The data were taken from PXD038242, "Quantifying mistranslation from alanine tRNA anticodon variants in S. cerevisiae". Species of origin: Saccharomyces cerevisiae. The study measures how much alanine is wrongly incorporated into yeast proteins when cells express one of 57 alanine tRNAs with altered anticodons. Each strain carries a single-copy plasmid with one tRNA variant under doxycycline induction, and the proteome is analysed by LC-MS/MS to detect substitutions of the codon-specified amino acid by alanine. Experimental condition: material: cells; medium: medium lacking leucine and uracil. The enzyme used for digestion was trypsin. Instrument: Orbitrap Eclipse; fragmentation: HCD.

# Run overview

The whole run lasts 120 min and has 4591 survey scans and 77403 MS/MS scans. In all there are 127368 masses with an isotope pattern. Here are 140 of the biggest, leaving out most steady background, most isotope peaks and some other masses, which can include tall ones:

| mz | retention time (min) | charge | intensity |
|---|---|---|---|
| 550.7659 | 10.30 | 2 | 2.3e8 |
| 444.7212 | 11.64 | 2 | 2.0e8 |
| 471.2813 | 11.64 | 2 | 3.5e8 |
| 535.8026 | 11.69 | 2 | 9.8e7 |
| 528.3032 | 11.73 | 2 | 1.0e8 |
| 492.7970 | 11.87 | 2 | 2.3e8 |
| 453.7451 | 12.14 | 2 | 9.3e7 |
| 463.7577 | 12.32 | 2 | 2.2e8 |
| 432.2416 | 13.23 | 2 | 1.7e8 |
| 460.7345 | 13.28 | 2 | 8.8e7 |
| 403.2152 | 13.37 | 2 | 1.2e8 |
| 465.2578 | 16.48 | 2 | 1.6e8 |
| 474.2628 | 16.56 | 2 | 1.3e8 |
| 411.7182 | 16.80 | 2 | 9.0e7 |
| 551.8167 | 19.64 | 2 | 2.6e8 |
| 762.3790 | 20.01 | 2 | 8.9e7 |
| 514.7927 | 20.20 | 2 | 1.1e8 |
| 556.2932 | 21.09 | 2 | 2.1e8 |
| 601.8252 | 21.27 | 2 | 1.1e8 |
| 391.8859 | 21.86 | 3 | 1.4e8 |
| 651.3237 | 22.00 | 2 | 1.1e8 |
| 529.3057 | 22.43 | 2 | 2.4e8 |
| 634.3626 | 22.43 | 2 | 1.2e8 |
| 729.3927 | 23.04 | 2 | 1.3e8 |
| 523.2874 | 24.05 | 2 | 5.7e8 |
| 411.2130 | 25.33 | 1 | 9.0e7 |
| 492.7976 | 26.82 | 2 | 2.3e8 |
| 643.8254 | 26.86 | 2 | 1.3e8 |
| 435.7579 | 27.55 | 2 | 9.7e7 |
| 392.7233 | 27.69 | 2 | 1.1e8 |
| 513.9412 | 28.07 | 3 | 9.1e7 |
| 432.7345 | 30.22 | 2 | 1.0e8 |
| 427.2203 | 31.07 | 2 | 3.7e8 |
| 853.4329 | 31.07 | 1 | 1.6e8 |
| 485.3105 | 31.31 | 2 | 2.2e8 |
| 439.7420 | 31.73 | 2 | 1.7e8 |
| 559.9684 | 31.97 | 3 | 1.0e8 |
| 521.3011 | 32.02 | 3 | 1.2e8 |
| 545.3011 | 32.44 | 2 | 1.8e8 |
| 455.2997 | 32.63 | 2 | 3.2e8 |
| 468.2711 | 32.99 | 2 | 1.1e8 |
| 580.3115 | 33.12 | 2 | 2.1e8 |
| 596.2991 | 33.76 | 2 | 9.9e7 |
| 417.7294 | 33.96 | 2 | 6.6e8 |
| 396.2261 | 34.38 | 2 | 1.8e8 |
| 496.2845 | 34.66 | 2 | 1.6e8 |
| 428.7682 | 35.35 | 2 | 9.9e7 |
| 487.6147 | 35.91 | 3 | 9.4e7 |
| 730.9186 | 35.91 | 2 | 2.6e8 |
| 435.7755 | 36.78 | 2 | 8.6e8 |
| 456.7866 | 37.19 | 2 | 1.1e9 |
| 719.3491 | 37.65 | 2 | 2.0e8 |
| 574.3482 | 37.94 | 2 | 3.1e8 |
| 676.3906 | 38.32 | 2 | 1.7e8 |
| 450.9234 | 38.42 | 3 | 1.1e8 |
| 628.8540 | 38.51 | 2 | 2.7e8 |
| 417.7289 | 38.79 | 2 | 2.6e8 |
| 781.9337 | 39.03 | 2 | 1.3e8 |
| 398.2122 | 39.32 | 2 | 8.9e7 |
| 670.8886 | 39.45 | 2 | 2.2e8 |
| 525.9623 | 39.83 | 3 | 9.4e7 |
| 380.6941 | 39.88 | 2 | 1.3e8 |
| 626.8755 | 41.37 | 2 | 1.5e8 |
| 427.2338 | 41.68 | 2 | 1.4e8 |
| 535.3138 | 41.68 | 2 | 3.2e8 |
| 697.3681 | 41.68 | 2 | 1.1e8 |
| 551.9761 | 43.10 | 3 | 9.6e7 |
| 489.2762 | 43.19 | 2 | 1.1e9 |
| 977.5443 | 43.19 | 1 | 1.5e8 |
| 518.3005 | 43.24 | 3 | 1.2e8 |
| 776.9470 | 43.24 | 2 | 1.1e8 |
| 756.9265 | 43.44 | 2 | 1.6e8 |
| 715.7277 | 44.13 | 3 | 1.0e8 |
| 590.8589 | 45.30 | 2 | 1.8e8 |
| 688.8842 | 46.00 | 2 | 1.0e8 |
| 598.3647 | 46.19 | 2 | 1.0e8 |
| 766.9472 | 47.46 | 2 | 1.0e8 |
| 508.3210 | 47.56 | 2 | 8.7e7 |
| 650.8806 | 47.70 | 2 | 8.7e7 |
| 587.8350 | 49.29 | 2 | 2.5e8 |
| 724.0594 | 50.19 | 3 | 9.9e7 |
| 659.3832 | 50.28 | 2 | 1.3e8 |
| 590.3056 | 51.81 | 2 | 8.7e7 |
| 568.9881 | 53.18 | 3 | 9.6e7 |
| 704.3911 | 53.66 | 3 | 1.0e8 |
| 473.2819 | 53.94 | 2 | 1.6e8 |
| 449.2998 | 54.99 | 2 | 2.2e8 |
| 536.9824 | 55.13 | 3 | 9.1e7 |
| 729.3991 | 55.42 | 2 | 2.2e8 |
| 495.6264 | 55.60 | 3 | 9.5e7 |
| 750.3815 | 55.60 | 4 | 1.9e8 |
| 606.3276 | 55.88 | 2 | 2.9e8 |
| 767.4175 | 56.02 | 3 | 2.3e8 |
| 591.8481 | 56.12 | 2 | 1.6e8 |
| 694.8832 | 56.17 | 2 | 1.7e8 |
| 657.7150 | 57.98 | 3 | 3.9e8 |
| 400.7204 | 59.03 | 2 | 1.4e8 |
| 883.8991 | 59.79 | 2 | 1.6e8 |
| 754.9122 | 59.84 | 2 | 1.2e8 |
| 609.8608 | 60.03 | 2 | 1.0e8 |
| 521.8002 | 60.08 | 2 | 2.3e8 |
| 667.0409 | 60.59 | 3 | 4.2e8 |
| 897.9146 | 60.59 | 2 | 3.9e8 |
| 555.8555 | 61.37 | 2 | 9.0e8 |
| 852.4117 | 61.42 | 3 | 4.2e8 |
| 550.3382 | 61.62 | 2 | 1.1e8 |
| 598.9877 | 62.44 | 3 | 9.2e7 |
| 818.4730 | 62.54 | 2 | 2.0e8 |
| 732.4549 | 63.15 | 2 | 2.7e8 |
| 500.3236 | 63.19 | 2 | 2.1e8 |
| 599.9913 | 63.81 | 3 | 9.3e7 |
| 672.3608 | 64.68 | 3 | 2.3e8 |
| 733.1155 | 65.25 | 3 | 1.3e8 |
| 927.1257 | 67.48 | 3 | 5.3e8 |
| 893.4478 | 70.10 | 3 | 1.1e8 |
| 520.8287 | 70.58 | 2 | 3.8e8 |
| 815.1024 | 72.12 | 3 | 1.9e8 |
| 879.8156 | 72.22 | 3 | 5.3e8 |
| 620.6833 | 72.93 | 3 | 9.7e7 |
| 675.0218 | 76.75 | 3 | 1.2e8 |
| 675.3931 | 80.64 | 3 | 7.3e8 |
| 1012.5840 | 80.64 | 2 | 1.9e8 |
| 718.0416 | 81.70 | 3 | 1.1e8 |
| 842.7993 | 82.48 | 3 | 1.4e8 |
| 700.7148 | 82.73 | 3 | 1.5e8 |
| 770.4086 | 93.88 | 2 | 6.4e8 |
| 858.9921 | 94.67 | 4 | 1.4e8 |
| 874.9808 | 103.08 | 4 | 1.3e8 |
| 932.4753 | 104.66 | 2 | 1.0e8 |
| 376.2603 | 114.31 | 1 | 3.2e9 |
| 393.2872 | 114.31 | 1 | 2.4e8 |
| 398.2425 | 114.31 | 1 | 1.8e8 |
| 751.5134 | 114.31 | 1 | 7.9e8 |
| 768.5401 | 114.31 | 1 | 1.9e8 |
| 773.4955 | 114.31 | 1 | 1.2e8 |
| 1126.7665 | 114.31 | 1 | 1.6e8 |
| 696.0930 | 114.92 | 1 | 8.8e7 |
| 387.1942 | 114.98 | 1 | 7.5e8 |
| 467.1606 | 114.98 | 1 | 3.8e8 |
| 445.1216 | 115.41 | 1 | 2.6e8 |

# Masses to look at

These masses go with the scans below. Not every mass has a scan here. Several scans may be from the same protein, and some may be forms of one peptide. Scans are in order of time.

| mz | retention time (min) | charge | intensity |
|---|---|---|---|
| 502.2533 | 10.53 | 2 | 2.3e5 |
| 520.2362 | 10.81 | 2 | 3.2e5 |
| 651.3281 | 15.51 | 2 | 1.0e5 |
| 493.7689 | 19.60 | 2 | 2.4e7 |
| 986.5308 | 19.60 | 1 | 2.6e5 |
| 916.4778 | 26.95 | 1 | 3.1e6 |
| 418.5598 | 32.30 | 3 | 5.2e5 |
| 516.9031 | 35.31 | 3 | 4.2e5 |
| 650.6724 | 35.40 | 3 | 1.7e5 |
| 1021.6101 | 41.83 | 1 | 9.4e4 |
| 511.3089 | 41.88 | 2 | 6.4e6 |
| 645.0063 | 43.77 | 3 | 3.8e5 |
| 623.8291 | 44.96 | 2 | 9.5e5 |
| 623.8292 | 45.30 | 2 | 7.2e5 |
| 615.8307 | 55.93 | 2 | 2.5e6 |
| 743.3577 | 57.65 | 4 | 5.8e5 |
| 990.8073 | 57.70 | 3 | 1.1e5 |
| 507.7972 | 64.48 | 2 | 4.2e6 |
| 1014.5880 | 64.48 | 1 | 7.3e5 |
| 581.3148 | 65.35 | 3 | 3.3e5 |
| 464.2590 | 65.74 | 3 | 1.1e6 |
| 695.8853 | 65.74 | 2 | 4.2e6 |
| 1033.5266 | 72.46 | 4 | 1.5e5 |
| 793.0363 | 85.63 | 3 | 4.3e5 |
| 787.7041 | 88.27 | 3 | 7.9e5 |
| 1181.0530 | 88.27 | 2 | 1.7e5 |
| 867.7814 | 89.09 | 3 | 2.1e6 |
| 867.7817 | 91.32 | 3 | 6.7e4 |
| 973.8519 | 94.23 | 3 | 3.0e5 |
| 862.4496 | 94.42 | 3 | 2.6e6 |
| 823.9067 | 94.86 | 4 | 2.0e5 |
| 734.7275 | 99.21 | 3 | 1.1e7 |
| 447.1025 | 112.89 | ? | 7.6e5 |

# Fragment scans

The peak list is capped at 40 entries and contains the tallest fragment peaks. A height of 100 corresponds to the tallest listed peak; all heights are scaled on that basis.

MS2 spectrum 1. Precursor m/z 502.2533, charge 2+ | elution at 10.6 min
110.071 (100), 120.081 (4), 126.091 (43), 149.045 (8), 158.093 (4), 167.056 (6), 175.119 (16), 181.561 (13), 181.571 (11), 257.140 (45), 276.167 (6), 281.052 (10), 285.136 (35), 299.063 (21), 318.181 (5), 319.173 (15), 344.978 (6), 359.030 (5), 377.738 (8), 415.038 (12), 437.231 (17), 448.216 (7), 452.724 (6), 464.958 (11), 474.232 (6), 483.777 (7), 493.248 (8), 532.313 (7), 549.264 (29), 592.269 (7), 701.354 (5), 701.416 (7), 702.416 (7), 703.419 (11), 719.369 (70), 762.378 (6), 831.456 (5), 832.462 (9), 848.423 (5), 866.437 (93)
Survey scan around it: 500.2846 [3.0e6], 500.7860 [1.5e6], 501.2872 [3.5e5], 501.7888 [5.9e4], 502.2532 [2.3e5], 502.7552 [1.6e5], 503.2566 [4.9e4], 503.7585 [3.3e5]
ID: HFK(+42.01)TESGR (99%)
From: Transcriptional regulator CRZ1 (CRZ1, P53968)
Interpreted peaks: 175.12 -> y1, 319.17 -> y3, 448.22 -> y4, 549.26 -> y5, 719.37 -> y6, 866.44 -> y7, 285.14 -> b2, 158.09 -> y1-17, 701.35 -> y6-18, 848.42 -> y7-18, 437.23 -> b3-18, 257.14 -> a2, 493.25 -> precursor-18^2, 318.18 -> internal FK(+42.01), 110.07 -> Imm-H, 120.08 -> Imm-F, 126.09 -> Imm-K(ac)-17

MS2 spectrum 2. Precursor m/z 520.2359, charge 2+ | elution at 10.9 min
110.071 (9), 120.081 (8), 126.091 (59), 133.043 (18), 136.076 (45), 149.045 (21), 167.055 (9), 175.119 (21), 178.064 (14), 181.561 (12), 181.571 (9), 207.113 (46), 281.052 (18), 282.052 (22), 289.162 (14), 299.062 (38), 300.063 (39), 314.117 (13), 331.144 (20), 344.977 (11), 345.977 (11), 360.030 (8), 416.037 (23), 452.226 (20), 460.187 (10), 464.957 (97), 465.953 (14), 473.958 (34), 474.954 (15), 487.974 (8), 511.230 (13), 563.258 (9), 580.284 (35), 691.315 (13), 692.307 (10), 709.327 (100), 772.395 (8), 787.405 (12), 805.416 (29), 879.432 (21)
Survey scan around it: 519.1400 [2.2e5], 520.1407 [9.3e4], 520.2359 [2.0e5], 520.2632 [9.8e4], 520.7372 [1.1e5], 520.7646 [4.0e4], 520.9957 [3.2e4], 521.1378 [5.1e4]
ID: C(+57.02)K(+42.01)EQYNR (99%)
From: Exosome complex component MTR3 (MTR3, P48240)
Interpreted peaks: 175.12 -> y1, 289.16 -> y2, 452.23 -> y3, 580.28 -> y4, 709.33 -> y5, 879.43 -> y6, 331.14 -> b2, 460.19 -> b3, 563.26 -> y4-17, 691.32 -> y5-18, 692.31 -> y5-17, 314.12 -> b2-17, 133.04 -> a1, 511.23 -> precursor-18^2, 126.09 -> Imm-K(ac)-17, 136.08 -> Imm-Y

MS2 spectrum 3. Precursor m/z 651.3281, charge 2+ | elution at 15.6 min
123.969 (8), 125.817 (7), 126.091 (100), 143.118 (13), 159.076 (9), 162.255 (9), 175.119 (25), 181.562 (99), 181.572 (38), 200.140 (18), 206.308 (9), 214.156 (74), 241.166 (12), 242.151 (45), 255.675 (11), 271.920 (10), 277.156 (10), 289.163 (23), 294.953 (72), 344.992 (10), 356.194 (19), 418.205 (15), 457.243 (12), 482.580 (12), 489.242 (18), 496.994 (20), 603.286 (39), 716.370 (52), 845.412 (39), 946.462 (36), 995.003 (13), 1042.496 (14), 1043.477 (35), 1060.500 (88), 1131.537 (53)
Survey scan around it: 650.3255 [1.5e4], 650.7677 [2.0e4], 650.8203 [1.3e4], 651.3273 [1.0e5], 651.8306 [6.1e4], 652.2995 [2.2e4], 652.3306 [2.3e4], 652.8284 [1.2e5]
ID: K(+42.01)ANTEINAENR (99%)
From: AP-1-like transcription factor YAP3 (YAP3, P38749)
Interpreted peaks: 175.12 -> y1, 289.16 -> y2, 418.21 -> y3, 489.24 -> y4, 603.29 -> y5, 716.37 -> y6, 845.41 -> y7, 946.46 -> y8, 1060.50 -> y9, 1131.54 -> y10, 242.15 -> b2, 356.19 -> b3, 457.24 -> b4, 1042.50 -> y9-18, 1043.48 -> y9-17, 143.12 -> a1, 214.16 -> a2, 126.09 -> Imm-K(ac)-17

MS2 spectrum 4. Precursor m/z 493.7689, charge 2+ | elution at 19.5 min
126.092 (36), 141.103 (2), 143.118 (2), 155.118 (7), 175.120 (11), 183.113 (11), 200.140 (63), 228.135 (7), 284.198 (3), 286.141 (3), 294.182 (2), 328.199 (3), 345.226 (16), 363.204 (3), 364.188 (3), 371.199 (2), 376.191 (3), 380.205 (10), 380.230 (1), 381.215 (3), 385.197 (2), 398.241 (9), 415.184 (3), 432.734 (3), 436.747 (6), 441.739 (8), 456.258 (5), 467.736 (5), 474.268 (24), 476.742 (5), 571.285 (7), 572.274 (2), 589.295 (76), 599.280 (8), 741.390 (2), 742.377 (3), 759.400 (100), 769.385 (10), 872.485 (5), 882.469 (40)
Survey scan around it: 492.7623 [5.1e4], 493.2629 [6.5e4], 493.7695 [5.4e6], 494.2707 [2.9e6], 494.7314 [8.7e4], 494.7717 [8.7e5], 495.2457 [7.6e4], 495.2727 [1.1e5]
ID: NLK(+42.01)DEK(+42.01)R (90%)
From: Threonine--tRNA ligase, cytoplasmic (THS1, P04801)
Interpreted peaks: 175.12 -> y1, 345.23 -> y2, 474.27 -> y3, 589.30 -> y4, 759.40 -> y5, 380.21 -> y5^2, 872.49 -> y6, 436.75 -> y6^2, 228.14 -> b2, 398.24 -> b3, 328.20 -> y2-17, 456.26 -> y3-18, 571.29 -> y4-18, 572.27 -> y4-17, 741.39 -> y5-18, 742.38 -> y5-17, 371.20 -> y5-18^2, 380.23 -> b3-18, 381.22 -> b3-17, 200.14 -> a2, 284.20 -> internal LK(+42.01), 286.14 -> internal K(+42.01)D, 415.18 -> internal K(+42.01)DE, 126.09 -> Imm-K(ac)-17, 143.12 -> Imm-K(ac)

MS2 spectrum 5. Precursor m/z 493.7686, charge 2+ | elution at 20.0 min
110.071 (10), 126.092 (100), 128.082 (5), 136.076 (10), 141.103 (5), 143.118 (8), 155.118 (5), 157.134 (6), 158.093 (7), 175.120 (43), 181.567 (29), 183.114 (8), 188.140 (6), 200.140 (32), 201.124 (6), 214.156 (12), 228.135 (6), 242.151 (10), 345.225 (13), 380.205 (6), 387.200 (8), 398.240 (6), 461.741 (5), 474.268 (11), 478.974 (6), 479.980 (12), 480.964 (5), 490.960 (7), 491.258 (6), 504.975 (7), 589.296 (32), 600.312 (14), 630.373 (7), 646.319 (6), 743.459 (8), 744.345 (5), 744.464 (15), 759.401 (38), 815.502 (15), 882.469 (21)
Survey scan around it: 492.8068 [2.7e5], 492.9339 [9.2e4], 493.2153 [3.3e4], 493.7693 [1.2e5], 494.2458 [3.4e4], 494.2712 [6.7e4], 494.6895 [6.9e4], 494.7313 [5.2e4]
The same precursor as scan 4. Recurring here: scan 4's b2, b3, y1, y2, y3, y4, y5 and y5^2.
ID: NLK(+42.01)DEK(+42.01)R (90%)
From: Threonine--tRNA ligase, cytoplasmic (THS1, P04801)
Interpreted peaks: 175.12 -> y1, 345.23 -> y2, 474.27 -> y3, 589.30 -> y4, 759.40 -> y5, 380.21 -> y5^2, 228.14 -> b2, 398.24 -> b3, 158.09 -> y1-17, 200.14 -> a2, 126.09 -> Imm-K(ac)-17, 143.12 -> Imm-K(ac)

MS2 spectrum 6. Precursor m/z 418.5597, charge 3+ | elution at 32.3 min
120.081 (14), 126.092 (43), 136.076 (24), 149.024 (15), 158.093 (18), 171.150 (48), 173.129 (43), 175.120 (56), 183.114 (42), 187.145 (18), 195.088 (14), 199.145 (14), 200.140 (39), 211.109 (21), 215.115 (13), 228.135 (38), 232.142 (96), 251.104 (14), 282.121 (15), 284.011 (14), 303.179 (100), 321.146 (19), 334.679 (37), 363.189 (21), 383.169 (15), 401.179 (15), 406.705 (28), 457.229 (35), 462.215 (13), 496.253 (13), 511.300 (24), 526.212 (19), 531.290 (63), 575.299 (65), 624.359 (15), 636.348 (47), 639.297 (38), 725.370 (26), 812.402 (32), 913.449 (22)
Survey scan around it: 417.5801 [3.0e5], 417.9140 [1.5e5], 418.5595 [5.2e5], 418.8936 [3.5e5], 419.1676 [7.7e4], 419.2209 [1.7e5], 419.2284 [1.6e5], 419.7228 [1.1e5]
ID: none found

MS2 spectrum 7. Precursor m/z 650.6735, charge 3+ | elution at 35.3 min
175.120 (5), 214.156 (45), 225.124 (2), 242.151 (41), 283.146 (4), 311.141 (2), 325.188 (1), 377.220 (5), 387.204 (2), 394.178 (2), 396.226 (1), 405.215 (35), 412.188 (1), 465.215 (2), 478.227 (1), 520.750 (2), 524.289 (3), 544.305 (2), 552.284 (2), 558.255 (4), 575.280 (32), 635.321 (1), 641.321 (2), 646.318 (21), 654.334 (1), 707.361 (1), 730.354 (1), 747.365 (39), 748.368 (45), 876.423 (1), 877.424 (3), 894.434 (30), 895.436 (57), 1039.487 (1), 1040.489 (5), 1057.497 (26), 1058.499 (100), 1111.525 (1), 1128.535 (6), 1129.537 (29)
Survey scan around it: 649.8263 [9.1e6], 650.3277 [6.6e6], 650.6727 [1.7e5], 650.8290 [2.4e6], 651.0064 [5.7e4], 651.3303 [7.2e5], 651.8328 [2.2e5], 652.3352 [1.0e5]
ID: no peptide assigned

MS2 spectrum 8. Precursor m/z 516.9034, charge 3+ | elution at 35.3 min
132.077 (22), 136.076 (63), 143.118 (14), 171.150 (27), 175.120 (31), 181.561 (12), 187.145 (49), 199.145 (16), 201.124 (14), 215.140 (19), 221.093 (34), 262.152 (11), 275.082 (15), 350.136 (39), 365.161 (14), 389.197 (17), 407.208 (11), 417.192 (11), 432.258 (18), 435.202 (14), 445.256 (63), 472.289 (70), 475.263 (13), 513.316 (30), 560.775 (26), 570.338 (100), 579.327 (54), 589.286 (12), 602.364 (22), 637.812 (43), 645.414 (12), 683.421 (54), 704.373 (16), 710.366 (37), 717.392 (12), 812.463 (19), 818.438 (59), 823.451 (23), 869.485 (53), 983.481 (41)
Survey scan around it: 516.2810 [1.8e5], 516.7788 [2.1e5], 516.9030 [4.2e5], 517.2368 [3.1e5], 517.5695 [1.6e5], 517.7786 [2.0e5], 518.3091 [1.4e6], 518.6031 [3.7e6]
ID: NC(+57.02)PGHC(+57.02)LMFK(+42.01)SR (99%)
From: Threonine--tRNA ligase, cytoplasmic (THS1, P04801)
Interpreted peaks: 175.12 -> y1, 262.15 -> y2, 432.26 -> y3, 579.33 -> y4, 710.37 -> y5, 823.45 -> y6, 983.48 -> y7, 560.78 -> y8^2, 589.29 -> y9^2, 637.81 -> y10^2, 275.08 -> b2, 143.12 -> Imm-K(ac)

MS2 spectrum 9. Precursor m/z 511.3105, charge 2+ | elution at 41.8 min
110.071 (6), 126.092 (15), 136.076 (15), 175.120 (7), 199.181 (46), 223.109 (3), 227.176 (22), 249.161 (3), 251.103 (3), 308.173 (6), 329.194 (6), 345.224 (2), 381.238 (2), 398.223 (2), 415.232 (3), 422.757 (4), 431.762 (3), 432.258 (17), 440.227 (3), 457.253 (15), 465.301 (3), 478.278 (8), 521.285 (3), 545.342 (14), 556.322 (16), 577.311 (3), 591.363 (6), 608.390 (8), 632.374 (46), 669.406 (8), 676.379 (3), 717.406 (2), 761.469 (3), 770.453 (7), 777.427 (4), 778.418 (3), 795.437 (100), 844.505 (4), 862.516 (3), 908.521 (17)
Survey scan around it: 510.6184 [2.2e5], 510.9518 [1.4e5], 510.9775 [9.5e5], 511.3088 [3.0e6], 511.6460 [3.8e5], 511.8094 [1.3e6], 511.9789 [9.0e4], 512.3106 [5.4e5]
ID: ILYSISK(+42.01)R (90%)
From: Protein transport protein SEC31 (SEC31, P38968)
Interpreted peaks: 175.12 -> y1, 345.22 -> y2, 432.26 -> y3, 545.34 -> y4, 632.37 -> y5, 795.44 -> y6, 398.22 -> y6^2, 908.52 -> y7, 227.18 -> b2, 415.23 -> y3-17, 777.43 -> y6-18, 778.42 -> y6-17, 199.18 -> a2, 223.11 -> internal YS-28, 251.10 -> internal YS, 126.09 -> Imm-K(ac)-17, 136.08 -> Imm-Y

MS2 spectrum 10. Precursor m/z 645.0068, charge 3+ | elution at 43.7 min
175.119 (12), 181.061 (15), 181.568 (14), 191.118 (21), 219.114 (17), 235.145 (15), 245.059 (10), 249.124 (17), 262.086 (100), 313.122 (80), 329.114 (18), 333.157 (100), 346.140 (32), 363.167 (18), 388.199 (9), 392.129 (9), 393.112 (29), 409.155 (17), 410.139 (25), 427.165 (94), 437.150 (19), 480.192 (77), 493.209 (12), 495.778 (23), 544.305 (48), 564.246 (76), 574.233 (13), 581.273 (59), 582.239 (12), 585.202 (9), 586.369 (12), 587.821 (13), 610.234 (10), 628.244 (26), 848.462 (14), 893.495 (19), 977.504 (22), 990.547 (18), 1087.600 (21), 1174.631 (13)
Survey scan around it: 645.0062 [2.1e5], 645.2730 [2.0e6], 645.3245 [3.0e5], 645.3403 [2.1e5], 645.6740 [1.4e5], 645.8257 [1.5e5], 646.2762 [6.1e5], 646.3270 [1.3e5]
ID: APSSVSMVSPPPLHK(+42.01)NSR (90%)
From: Protein transport protein SEC31 (SEC31, P38968)
Interpreted peaks: 175.12 -> y1, 893.50 -> y7, 990.55 -> y8, 495.78 -> y8^2, 1087.60 -> y9, 544.31 -> y9^2, 1174.63 -> y10, 587.82 -> y10^2

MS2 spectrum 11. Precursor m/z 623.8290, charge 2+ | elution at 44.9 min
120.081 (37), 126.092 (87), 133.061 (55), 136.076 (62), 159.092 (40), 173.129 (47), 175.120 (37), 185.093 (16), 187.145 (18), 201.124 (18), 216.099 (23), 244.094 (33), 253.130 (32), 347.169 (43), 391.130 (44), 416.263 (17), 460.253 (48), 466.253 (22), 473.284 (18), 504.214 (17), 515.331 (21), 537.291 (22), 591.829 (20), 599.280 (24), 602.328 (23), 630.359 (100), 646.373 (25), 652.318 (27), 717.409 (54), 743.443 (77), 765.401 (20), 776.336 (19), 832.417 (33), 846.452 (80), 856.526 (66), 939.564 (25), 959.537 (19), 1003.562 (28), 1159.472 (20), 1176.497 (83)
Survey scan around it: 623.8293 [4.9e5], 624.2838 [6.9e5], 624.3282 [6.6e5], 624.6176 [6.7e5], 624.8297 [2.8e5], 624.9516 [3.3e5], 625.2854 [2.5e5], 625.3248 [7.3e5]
ID: NEM(+15.99)LIK(+42.01)LGDR (99%)
From: Protein transport protein SEC31 (SEC31, P38968)
Interpreted peaks: 175.12 -> y1, 347.17 -> y3, 460.25 -> y4, 630.36 -> y5, 743.44 -> y6, 856.53 -> y7, 1003.56 -> y8, 244.09 -> b2, 391.13 -> b3, 504.21 -> b4, 939.56 -> y8-64, 216.10 -> a2, 591.83 -> precursor-64^2, 126.09 -> Imm-K(ac)-17

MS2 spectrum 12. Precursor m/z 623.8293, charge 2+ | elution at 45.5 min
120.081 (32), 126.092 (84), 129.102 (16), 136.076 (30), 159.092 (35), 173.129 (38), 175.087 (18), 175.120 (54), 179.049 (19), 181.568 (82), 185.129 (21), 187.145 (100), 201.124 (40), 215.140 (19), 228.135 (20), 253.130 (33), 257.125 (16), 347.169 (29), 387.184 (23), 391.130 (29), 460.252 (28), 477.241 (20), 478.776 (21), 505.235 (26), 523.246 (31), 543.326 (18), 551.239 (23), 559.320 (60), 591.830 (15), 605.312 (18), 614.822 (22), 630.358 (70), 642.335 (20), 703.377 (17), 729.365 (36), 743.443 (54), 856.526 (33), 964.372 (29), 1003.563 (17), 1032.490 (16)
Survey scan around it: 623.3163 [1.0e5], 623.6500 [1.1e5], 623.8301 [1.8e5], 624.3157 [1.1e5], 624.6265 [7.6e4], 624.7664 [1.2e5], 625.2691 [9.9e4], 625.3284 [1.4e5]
Same precursor as scan 11. The peaks in common include that scan's b3, y1, y3, y4, y5, y6, y7 and y8.
ID: NEM(+15.99)LIK(+42.01)LGDR (99%)
From: Protein transport protein SEC31 (SEC31, P38968)
Interpreted peaks: 175.12 -> y1, 347.17 -> y3, 460.25 -> y4, 630.36 -> y5, 743.44 -> y6, 856.53 -> y7, 1003.56 -> y8, 391.13 -> b3, 591.83 -> precursor-64^2, 614.82 -> precursor-18^2, 126.09 -> Imm-K(ac)-17

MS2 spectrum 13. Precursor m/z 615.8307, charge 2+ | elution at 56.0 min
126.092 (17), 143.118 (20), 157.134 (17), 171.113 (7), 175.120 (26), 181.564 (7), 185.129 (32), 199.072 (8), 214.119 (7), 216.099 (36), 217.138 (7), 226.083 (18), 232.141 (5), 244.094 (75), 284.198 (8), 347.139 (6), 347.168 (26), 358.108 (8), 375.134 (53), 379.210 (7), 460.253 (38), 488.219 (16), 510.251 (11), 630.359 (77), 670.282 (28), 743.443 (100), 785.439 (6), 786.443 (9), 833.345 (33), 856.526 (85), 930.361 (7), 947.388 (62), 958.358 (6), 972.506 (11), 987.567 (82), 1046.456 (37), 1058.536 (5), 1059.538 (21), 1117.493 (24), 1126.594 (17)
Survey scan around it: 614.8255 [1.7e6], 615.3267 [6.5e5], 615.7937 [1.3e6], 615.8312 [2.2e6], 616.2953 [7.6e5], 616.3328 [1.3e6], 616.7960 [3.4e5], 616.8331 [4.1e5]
Against scan 11, the neutral mass is about 16.00 Da lighter. Shared peaks include scan 11's b2, y1, y3, y4, y5, y6 and y7. Shifted by that mass: that scan's b3 to 375.13, b4 to 488.22, y8 to 987.57.
ID: NEMLIK(+42.01)LGDR (99%)
From: Protein transport protein SEC31 (SEC31, P38968)
Interpreted peaks: 175.12 -> y1, 347.17 -> y3, 460.25 -> y4, 630.36 -> y5, 743.44 -> y6, 856.53 -> y7, 987.57 -> y8, 244.09 -> b2, 375.13 -> b3, 488.22 -> b4, 226.08 -> b2-18, 358.11 -> b3-17, 216.10 -> a2, 347.14 -> a3, 171.11 -> internal LG, 284.20 -> internal IK(+42.01), 126.09 -> Imm-K(ac)-17, 143.12 -> Imm-K(ac)

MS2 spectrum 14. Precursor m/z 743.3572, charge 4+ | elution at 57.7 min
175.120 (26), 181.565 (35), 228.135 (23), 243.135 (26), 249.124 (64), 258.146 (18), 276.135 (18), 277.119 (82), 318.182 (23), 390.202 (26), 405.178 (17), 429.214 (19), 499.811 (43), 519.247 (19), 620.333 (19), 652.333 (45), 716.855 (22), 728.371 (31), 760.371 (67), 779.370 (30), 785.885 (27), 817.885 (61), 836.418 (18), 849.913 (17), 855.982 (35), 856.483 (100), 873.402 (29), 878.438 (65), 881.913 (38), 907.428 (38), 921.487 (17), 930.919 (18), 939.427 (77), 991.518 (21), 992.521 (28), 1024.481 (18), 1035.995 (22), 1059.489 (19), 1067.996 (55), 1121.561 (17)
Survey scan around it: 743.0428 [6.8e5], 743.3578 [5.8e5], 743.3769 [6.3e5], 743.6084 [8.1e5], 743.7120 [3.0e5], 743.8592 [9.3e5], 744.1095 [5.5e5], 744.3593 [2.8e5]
ID: FELEFK(+42.01)SK(+42.01)DQDSESYERPVM(+15.99)IHR (85%)
From: Threonine--tRNA ligase, cytoplasmic (THS1, P04801)
Interpreted peaks: 175.12 -> y1, 652.33 -> y10^2, 716.86 -> y11^2, 760.37 -> y12^2, 817.89 -> y13^2, 881.91 -> y14^2, 939.43 -> y15^2, 1024.48 -> y16^2, 1068.00 -> y17^2, 277.12 -> b2, 390.20 -> b3, 519.25 -> b4, 836.42 -> b6, 620.33 -> y10-64^2, 728.37 -> y12-64^2, 785.89 -> y13-64^2, 849.91 -> y14-64^2, 873.40 -> y14-17^2, 907.43 -> y15-64^2, 930.92 -> y15-17^2, 1036.00 -> y17-64^2, 1059.49 -> y17-17^2, 249.12 -> a2, 243.14 -> internal EL, 258.15 -> internal K(+42.01)S, 318.18 -> internal FK(+42.01)

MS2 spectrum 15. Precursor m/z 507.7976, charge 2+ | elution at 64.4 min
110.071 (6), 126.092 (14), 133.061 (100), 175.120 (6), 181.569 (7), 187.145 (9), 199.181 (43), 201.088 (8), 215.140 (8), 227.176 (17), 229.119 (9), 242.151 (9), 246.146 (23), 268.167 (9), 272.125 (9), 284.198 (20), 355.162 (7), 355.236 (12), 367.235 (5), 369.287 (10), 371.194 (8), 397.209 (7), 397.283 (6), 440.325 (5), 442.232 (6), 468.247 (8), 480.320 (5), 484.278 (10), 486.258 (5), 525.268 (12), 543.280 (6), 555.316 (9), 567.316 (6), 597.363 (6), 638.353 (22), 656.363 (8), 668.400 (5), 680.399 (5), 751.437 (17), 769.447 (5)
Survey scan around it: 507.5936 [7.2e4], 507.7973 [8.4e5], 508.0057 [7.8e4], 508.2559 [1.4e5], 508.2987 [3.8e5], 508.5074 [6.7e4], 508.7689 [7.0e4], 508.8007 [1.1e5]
ID: LIGIAEATLN (99%)
From: Protein transport protein SEC31 (SEC31, P38968)
Interpreted peaks: 133.06 -> y1, 246.15 -> y2, 227.18 -> b2, 284.20 -> b3, 397.28 -> b4, 597.36 -> b6, 668.40 -> b7, 769.45 -> b8, 229.12 -> y2-17, 751.44 -> b8-18, 199.18 -> a2, 369.29 -> a4, 187.15 -> internal TL-28, 201.09 -> internal AE, 215.14 -> internal TL, 242.15 -> internal GIA, 272.13 -> internal AEA, 355.24 -> internal IGIA, 371.19 -> internal GIAE

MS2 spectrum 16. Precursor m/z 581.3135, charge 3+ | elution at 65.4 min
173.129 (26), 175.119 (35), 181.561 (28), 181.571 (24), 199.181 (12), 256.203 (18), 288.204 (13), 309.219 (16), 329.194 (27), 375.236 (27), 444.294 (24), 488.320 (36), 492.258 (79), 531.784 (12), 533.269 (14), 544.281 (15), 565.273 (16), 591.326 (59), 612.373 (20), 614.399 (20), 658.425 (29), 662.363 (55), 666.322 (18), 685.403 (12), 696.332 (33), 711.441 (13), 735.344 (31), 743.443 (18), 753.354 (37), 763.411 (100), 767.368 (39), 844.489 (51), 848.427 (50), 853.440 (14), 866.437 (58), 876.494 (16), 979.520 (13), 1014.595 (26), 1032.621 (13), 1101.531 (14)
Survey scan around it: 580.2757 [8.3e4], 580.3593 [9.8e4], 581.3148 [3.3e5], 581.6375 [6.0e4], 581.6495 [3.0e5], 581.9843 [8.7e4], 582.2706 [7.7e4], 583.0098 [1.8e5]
ID: (+42.01)-SLGHQTSLITAVYGPR (80%)
From: Exosome complex component MTR3 (MTR3, P48240), if the peptide is right
Interpreted peaks: 175.12 -> y1, 329.19 -> y3, 492.26 -> y4, 591.33 -> y5, 662.36 -> y6, 763.41 -> y7, 876.49 -> y8, 565.27 -> b5, 666.32 -> b6, 753.35 -> b7, 866.44 -> b8, 979.52 -> b9, 735.34 -> b7-18, 848.43 -> b8-18, 531.78 -> b10-18^2

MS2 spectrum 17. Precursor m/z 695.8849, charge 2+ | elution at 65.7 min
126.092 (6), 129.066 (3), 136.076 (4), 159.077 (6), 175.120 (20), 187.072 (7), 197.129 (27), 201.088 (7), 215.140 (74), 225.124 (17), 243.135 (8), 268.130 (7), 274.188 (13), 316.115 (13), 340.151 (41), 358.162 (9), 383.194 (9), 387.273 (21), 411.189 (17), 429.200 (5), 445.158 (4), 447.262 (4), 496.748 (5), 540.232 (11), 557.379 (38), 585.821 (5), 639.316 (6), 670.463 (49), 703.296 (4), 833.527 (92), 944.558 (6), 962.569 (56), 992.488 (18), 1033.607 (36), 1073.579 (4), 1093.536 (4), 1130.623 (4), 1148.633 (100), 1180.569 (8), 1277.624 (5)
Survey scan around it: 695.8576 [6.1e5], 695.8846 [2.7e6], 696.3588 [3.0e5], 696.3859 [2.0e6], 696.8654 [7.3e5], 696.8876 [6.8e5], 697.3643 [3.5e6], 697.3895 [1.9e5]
ID: EIDAEYLK(+42.01)IVR (99%)
From: Actin-binding protein (ABP1, P15891)
Interpreted peaks: 175.12 -> y1, 274.19 -> y2, 387.27 -> y3, 557.38 -> y4, 670.46 -> y5, 833.53 -> y6, 962.57 -> y7, 1033.61 -> y8, 1148.63 -> y9, 243.14 -> b2, 358.16 -> b3, 429.20 -> b4, 944.56 -> y7-18, 1130.62 -> y9-18, 225.12 -> b2-18, 340.15 -> b3-18, 411.19 -> b4-18, 540.23 -> b5-18, 703.30 -> b6-18, 215.14 -> a2, 159.08 -> internal DA-28, 187.07 -> internal DA, 201.09 -> internal AE, 316.12 -> internal DAE, 447.26 -> internal YLK(+42.01), 126.09 -> Imm-K(ac)-17, 136.08 -> Imm-Y

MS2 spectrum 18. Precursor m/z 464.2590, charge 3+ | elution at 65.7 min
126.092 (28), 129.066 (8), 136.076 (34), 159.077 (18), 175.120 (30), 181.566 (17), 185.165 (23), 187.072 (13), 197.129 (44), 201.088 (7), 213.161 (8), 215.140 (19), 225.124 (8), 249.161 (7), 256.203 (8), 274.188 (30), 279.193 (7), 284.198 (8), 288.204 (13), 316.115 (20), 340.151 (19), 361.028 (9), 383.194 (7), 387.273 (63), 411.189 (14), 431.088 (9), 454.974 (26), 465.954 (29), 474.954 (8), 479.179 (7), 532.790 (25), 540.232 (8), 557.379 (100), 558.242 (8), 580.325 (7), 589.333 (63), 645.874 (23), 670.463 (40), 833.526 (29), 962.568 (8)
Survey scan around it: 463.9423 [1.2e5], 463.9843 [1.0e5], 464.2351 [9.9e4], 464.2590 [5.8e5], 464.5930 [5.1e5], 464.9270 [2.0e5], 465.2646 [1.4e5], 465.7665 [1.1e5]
The same neutral mass as scan 17, in a different charge state and at about the same time. The peaks in common include that scan's y1, y2, y3, y4, y5, y6 and y7.
ID: EIDAEYLK(+42.01)IVR (99%)
From: Actin-binding protein (ABP1, P15891)
Interpreted peaks: 175.12 -> y1, 274.19 -> y2, 387.27 -> y3, 557.38 -> y4, 279.19 -> y4^2, 670.46 -> y5, 833.53 -> y6, 962.57 -> y7, 558.24 -> b5, 225.12 -> b2-18, 340.15 -> b3-18, 411.19 -> b4-18, 540.23 -> b5-18, 215.14 -> a2, 159.08 -> internal DA-28, 185.17 -> internal IV-28, 187.07 -> internal DA, 201.09 -> internal AE, 213.16 -> internal IV, 256.20 -> internal LK(+42.01)-28, 284.20 -> internal LK(+42.01), 316.12 -> internal DAE, 479.18 -> internal DAEY, 126.09 -> Imm-K(ac)-17, 136.08 -> Imm-Y

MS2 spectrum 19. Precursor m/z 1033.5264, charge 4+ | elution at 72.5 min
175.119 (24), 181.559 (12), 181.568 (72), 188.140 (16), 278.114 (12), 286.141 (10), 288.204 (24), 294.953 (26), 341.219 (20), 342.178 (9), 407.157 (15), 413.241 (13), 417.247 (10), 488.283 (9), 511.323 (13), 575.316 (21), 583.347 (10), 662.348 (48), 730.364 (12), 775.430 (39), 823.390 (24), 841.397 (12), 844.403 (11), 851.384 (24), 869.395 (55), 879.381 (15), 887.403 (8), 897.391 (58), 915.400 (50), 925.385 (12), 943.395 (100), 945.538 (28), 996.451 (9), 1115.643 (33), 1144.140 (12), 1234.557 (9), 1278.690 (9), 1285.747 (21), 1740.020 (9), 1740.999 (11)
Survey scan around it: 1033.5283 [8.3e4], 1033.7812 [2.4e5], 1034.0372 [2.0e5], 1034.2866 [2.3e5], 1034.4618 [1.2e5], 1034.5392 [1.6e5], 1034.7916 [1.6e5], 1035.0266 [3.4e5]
ID: no reliable match

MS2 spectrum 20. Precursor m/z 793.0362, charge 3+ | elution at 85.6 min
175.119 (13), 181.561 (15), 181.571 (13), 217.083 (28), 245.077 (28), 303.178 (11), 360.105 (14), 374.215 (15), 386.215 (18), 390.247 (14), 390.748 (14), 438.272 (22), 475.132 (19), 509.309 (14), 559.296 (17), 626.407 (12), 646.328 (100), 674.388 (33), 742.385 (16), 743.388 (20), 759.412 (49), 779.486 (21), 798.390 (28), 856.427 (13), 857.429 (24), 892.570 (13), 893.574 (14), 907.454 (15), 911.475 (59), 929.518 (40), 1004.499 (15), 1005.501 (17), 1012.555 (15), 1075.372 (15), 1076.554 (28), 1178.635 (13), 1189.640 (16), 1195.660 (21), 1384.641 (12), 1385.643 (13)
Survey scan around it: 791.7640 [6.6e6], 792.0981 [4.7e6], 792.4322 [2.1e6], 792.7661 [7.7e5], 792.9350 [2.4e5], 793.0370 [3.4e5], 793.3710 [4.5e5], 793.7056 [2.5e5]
ID: DEDDLDENELLM(+15.99)K(+42.01)ISNAAGAR (99%)
From: Actin-binding protein (ABP1, P15891)
Interpreted peaks: 175.12 -> y1, 303.18 -> y3, 374.22 -> y4, 559.30 -> y6, 646.33 -> y7, 759.41 -> y8, 929.52 -> y9, 1076.55 -> y10, 1189.64 -> y11, 245.08 -> b2, 360.11 -> b3, 475.13 -> b4, 1075.37 -> b9, 742.39 -> y8-17, 1012.56 -> y10-64, 217.08 -> a2

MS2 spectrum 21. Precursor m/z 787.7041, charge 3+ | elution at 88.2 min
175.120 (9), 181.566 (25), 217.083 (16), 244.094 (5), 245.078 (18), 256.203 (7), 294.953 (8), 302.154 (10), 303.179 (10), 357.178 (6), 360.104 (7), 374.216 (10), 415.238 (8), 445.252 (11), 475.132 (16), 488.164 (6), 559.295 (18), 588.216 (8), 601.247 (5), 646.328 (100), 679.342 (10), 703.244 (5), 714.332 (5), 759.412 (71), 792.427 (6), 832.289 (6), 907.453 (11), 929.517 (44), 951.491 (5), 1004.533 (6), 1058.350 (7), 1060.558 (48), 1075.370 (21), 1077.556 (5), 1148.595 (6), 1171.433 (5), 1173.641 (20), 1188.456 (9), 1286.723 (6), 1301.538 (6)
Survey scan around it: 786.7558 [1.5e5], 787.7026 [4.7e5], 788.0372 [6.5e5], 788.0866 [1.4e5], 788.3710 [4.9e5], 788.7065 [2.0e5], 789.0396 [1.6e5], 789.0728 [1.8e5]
Compared with scan 20, this peptide measures about 16.00 Da lighter. Recurring here: that scan's b9, y1, y3, y4, y6, y7, y8 and y9. Shifted by that mass: that scan's y10 to 1060.56, y11 to 1173.64.
ID: DEDDLDENELLMK(+42.01)ISNAAGAR (99%)
From: Actin-binding protein (ABP1, P15891)
Interpreted peaks: 175.12 -> y1, 303.18 -> y3, 374.22 -> y4, 445.25 -> y5, 559.30 -> y6, 646.33 -> y7, 759.41 -> y8, 929.52 -> y9, 1060.56 -> y10, 1173.64 -> y11, 1286.72 -> y12, 245.08 -> b2, 360.10 -> b3, 475.13 -> b4, 588.22 -> b5, 703.24 -> b6, 832.29 -> b7, 1075.37 -> b9, 1188.46 -> b10, 1301.54 -> b11, 1058.35 -> b9-17, 1171.43 -> b10-17, 217.08 -> a2, 244.09 -> internal EN, 302.15 -> internal MK(+42.01), 357.18 -> internal NEL, 415.24 -> internal LMK(+42.01), 488.16 -> internal DENE

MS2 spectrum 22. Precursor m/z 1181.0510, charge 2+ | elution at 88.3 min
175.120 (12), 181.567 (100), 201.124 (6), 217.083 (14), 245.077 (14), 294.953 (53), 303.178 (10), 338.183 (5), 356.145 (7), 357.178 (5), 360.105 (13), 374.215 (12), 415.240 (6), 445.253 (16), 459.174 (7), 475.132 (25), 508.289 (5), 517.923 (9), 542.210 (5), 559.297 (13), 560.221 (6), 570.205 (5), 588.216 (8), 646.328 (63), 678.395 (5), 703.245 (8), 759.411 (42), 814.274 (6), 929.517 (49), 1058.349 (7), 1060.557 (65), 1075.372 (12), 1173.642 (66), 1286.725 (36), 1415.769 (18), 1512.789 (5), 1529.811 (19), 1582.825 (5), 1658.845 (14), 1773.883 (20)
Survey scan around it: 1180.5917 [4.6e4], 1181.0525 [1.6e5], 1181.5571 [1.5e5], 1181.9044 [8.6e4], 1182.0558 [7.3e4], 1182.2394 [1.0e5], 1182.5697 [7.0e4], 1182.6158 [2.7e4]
The same neutral mass as scan 21, at another charge and at about the same time. Shared peaks include that scan's y5, y6, y7, y8, y9, y10, y11 and y12.
ID: DEDDLDENELLMK(+42.01)ISNAAGAR (99%)
From: Actin-binding protein (ABP1, P15891)
Interpreted peaks: 175.12 -> y1, 303.18 -> y3, 374.22 -> y4, 445.25 -> y5, 559.30 -> y6, 646.33 -> y7, 759.41 -> y8, 929.52 -> y9, 1060.56 -> y10, 1173.64 -> y11, 1286.73 -> y12, 1415.77 -> y13, 1529.81 -> y14, 1658.85 -> y15, 1773.88 -> y16, 245.08 -> b2, 360.11 -> b3, 475.13 -> b4, 588.22 -> b5, 703.25 -> b6, 1075.37 -> b9, 1512.79 -> y14-17, 570.21 -> b5-18, 814.27 -> b7-18, 1058.35 -> b9-17, 217.08 -> a2, 560.22 -> a5, 201.12 -> internal IS, 357.18 -> internal NEL, 415.24 -> internal LMK(+42.01), 459.17 -> internal DDLD

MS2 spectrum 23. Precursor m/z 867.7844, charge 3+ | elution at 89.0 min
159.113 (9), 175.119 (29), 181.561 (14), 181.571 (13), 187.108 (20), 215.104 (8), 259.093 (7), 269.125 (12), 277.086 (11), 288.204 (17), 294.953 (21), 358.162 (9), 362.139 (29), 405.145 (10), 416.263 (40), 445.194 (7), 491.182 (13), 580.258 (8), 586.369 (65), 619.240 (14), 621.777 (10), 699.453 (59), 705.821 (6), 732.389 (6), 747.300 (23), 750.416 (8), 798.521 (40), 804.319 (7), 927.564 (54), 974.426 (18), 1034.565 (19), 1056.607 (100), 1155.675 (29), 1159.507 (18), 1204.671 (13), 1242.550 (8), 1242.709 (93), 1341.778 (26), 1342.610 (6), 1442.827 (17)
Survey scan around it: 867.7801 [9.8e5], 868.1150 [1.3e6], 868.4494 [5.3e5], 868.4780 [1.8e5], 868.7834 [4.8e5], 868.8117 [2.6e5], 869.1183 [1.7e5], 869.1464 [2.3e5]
ID: DVM(+15.99)EQQGK(+42.01)NATVSVEEVLK(+42.01)QLR (90%)
From: Threonine--tRNA ligase, cytoplasmic (THS1, P04801)
Interpreted peaks: 175.12 -> y1, 288.20 -> y2, 416.26 -> y3, 586.37 -> y4, 699.45 -> y5, 798.52 -> y6, 927.56 -> y7, 1056.61 -> y8, 1155.68 -> y9, 1242.71 -> y10, 1341.78 -> y11, 1442.83 -> y12, 215.10 -> b2, 362.14 -> b3, 491.18 -> b4, 619.24 -> b5, 747.30 -> b6, 804.32 -> b7, 974.43 -> b8, 1159.51 -> b10, 580.26 -> b10^2, 1242.55 -> b11-18, 621.78 -> b11-18^2, 1342.61 -> b12-17, 187.11 -> a2, 259.09 -> internal EE, 277.09 -> internal M(+15.99)E, 358.16 -> internal VEE, 405.15 -> internal M(+15.99)EQ, 445.19 -> internal SVEE

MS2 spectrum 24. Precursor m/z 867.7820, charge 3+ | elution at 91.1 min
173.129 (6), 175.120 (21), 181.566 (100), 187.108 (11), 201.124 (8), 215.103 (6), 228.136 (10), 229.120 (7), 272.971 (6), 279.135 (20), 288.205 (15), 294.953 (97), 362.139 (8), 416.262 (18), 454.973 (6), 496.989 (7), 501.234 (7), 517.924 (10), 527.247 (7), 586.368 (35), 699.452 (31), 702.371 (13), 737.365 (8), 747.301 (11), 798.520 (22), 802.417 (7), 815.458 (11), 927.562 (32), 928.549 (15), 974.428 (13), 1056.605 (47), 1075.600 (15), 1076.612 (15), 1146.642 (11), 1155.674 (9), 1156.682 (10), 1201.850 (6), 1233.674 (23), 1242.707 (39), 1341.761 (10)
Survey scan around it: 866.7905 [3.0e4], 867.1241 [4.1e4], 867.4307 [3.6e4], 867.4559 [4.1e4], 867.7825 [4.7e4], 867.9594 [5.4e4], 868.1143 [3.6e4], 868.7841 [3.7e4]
The same precursor as scan 23, but 2 min later. The peaks in common include that scan's y3, y4, y5, y6, y7, y8, y9 and y10.
ID: DVM(+15.99)EQQGK(+42.01)NATVSVEEVLK(+42.01)QLR (90%)
From: Threonine--tRNA ligase, cytoplasmic (THS1, P04801)
Interpreted peaks: 175.12 -> y1, 288.21 -> y2, 416.26 -> y3, 586.37 -> y4, 699.45 -> y5, 798.52 -> y6, 927.56 -> y7, 1056.61 -> y8, 1155.67 -> y9, 1242.71 -> y10, 215.10 -> b2, 362.14 -> b3, 747.30 -> b6, 974.43 -> b8, 187.11 -> a2, 173.13 -> internal TV-28, 201.12 -> internal TV, 228.14 -> internal GK(+42.01), 229.12 -> internal VE, 1156.68 -> y9 iso1

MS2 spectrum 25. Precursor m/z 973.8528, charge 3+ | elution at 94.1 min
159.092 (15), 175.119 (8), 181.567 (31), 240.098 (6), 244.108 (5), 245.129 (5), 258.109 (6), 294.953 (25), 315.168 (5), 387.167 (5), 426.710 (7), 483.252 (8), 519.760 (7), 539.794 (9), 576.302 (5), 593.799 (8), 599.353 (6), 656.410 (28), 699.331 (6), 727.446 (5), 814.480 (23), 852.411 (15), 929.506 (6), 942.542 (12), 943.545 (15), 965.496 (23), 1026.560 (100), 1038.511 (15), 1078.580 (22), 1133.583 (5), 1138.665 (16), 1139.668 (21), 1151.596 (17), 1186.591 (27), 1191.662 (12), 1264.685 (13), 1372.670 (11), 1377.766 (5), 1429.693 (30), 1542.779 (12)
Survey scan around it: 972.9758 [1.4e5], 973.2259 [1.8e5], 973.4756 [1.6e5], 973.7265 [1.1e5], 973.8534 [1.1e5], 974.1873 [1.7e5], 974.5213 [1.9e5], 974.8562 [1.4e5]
ID: VSPPGSDVEK(+42.01)IIIIGWC(+57.02)PDSAPLK(+42.01)TR (85%)
From: Actin-binding protein (ABP1, P15891)
Interpreted peaks: 175.12 -> y1, 656.41 -> y5, 727.45 -> y6, 814.48 -> y7, 929.51 -> y8, 1026.56 -> y9, 1186.59 -> y10, 593.80 -> y10^2, 1372.67 -> y11, 1429.69 -> y12, 1542.78 -> y13, 1038.51 -> b10, 519.76 -> b10^2, 1151.60 -> b11, 576.30 -> b11^2, 1264.69 -> b12, 1377.77 -> b13, 1133.58 -> b11-18, 244.11 -> internal GW, 159.09 -> Imm-W

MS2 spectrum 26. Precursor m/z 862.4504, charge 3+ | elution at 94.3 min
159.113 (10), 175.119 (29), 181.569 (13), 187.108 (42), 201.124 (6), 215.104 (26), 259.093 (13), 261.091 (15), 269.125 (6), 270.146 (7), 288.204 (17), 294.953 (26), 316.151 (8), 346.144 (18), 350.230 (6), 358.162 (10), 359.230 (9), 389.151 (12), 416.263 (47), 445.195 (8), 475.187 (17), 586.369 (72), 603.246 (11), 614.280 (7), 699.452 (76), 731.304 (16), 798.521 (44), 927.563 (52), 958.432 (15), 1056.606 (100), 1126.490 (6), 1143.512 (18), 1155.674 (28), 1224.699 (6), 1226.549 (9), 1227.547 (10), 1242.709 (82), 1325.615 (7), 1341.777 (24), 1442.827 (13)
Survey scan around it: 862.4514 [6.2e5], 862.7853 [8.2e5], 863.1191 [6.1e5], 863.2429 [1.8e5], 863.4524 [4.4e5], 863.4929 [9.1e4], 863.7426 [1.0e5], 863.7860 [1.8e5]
Compared with scan 24, the neutral mass is about 15.99 Da lighter. The peaks in common include that scan's y3, y4, y5, y6, y7, y8, y9 and y10. Moved by the same mass: scan 24's b3 to 346.14, b6 to 731.30, b8 to 958.43.
ID: DVMEQQGK(+42.01)NATVSVEEVLK(+42.01)QLR (90%)
From: Threonine--tRNA ligase, cytoplasmic (THS1, P04801)
Interpreted peaks: 175.12 -> y1, 288.20 -> y2, 416.26 -> y3, 586.37 -> y4, 699.45 -> y5, 350.23 -> y5^2, 798.52 -> y6, 927.56 -> y7, 1056.61 -> y8, 1155.67 -> y9, 1242.71 -> y10, 1341.78 -> y11, 1442.83 -> y12, 215.10 -> b2, 346.14 -> b3, 475.19 -> b4, 603.25 -> b5, 731.30 -> b6, 958.43 -> b8, 1143.51 -> b10, 1224.70 -> y10-18, 1126.49 -> b10-17, 1226.55 -> b11-18, 1325.62 -> b12-18, 187.11 -> a2, 201.12 -> internal TV, 259.09 -> internal EE, 261.09 -> internal ME, 316.15 -> internal SVE, 358.16 -> internal VEE, 389.15 -> internal MEQ, 445.20 -> internal SVEE, 1227.55 -> b11-18 iso1

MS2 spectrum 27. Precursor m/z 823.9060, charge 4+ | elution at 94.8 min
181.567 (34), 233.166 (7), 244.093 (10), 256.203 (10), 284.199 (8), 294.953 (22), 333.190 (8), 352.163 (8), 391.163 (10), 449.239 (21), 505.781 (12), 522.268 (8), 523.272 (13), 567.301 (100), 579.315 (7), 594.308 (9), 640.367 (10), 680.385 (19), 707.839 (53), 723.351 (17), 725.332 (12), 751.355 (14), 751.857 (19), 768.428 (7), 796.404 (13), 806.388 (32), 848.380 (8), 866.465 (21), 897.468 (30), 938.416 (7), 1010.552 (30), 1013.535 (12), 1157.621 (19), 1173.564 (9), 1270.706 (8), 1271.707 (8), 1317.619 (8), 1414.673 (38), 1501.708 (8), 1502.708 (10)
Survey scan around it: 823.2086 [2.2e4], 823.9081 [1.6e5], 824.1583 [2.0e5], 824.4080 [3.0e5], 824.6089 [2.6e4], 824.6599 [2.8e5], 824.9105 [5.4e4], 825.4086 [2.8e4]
ID: K(+42.01)IGK(+42.01)EQELFLFNEMSPGSC(+57.02)FWLPHGTR (30%) or (+42.01)-KIGK(+42.01)EQELFLFNEMSPGSC(+57.02)FWLPHGTR (15%)
From: Threonine--tRNA ligase, cytoplasmic (THS1, P04801), if the peptide is right
Interpreted peaks under the best match: 333.19 -> y3, 567.30 -> y5, 680.39 -> y6, 866.47 -> y7, 1013.54 -> y8, 1173.56 -> y9, 1317.62 -> y11, 1414.67 -> y12, 707.84 -> y12^2, 1501.71 -> y13, 751.36 -> y13^2, 938.42 -> y16^2, 284.20 -> b2, 640.37 -> b5, 768.43 -> b6, 897.47 -> b7, 449.24 -> b7^2, 1010.55 -> b8, 505.78 -> b8^2, 1157.62 -> b9, 579.32 -> b9^2, 1270.71 -> b10, 256.20 -> a2, 244.09 -> internal NE, 391.16 -> internal FNE, 522.27 -> internal FLFN, 751.86 -> y13^2 iso1, 1271.71 -> b10 iso1, 1502.71 -> y13 iso1

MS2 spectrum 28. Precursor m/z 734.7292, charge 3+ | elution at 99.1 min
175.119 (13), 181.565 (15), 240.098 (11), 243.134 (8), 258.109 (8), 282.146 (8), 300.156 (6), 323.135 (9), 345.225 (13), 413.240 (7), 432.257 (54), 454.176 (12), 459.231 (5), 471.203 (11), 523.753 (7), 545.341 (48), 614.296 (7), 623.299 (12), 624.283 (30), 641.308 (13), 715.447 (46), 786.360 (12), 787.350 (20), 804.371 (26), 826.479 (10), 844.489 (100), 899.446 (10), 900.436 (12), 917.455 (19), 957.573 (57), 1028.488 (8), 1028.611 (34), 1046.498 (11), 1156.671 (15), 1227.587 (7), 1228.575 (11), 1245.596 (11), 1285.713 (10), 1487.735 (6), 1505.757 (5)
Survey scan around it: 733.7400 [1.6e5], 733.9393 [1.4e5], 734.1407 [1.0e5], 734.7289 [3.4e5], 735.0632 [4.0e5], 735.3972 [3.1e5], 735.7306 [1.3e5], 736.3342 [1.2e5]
ID: VASIWLSEFPDLEDK(+42.01)LKK(+42.01) (20%) or VASIWLSEFPDLEDKLK(+42.01)K(+42.01) (15%)
From: Protein transport protein SEC31 (SEC31, P38968), if the peptide is right
Interpreted peaks under the best match: 715.45 -> y5, 844.49 -> y6, 957.57 -> y7, 1487.74 -> b13, 826.48 -> y6-18

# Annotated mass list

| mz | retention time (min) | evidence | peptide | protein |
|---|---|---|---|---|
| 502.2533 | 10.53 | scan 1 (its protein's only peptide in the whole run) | HFK(+42.01)TESGR | CRZ1 (rests on one peptide) |
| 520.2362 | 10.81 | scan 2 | C(+57.02)K(+42.01)EQYNR | MTR3 |
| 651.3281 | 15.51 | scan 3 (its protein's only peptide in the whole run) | K(+42.01)ANTEINAENR | YAP3 (rests on one peptide) |
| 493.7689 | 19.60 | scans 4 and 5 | NLK(+42.01)DEK(+42.01)R | THS1 |
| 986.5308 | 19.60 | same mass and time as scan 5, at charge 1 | NLK(+42.01)DEK(+42.01)R | THS1 |
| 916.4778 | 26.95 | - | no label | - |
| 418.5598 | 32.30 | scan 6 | no label | - |
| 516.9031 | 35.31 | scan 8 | NC(+57.02)PGHC(+57.02)LMFK(+42.01)SR | THS1 |
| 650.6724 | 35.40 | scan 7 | no label | - |
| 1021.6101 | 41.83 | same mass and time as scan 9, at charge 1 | ILYSISK(+42.01)R | SEC31 |
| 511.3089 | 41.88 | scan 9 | ILYSISK(+42.01)R | SEC31 |
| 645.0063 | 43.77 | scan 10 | APSSVSMVSPPPLHK(+42.01)NSR | SEC31 |
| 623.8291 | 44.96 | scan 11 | NEM(+15.99)LIK(+42.01)LGDR | SEC31 |
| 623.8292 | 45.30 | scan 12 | NEM(+15.99)LIK(+42.01)LGDR | SEC31 |
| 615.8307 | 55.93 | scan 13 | NEMLIK(+42.01)LGDR | SEC31 |
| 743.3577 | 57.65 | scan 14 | FELEFK(+42.01)SK(+42.01)DQDSESYERPVM(+15.99)IHR | THS1 |
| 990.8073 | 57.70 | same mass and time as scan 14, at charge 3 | FELEFK(+42.01)SK(+42.01)DQDSESYERPVM(+15.99)IHR | THS1 |
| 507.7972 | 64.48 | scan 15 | LIGIAEATLN | SEC31 |
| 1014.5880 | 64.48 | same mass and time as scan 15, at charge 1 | LIGIAEATLN | SEC31 |
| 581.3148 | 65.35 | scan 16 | (+42.01)-SLGHQTSLITAVYGPR (uncertain) | MTR3, if the peptide is right |
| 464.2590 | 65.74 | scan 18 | EIDAEYLK(+42.01)IVR | ABP1 |
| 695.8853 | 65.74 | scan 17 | EIDAEYLK(+42.01)IVR | ABP1 |
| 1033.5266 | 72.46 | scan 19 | no label | - |
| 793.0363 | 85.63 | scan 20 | DEDDLDENELLM(+15.99)K(+42.01)ISNAAGAR | ABP1 |
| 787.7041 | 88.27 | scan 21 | DEDDLDENELLMK(+42.01)ISNAAGAR | ABP1 |
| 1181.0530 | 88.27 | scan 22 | DEDDLDENELLMK(+42.01)ISNAAGAR | ABP1 |
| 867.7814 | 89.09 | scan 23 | DVM(+15.99)EQQGK(+42.01)NATVSVEEVLK(+42.01)QLR | THS1 |
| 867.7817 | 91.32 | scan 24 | DVM(+15.99)EQQGK(+42.01)NATVSVEEVLK(+42.01)QLR | THS1 |
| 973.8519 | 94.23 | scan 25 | VSPPGSDVEK(+42.01)IIIIGWC(+57.02)PDSAPLK(+42.01)TR | ABP1 |
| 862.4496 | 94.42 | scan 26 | DVMEQQGK(+42.01)NATVSVEEVLK(+42.01)QLR | THS1 |
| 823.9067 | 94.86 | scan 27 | K(+42.01)IGK(+42.01)EQELFLFNEMSPGSC(+57.02)FWLPHGTR (only a guess) | THS1, if the peptide is right |
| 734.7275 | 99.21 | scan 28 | VASIWLSEFPDLEDK(+42.01)LKK(+42.01) (only a guess) | SEC31, if the peptide is right |
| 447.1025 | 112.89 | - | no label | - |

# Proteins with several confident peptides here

- Scans 4, 5, 8, 14, 23, 24 and 26: 4 peptides of Threonine--tRNA ligase, cytoplasmic (THS1, P04801). These scans cover residues 419-430, 578-600 and 700-728 of its 734 residues. Scan 27 may belong here too.
- Scans 9, 10, 11, 12, 13 and 15: 4 peptides of Protein transport protein SEC31 (SEC31, P38968). These scans cover residues 572-579, 612-621, 972-989 and 1264-1273 of its 1273 residues. Scan 28 may belong here too.
- Scans 17, 18, 20, 21, 22 and 25: 3 peptides of Actin-binding protein (ABP1, P15891). These scans cover residues 14-24, 71-96 and 122-142 of its 592 residues.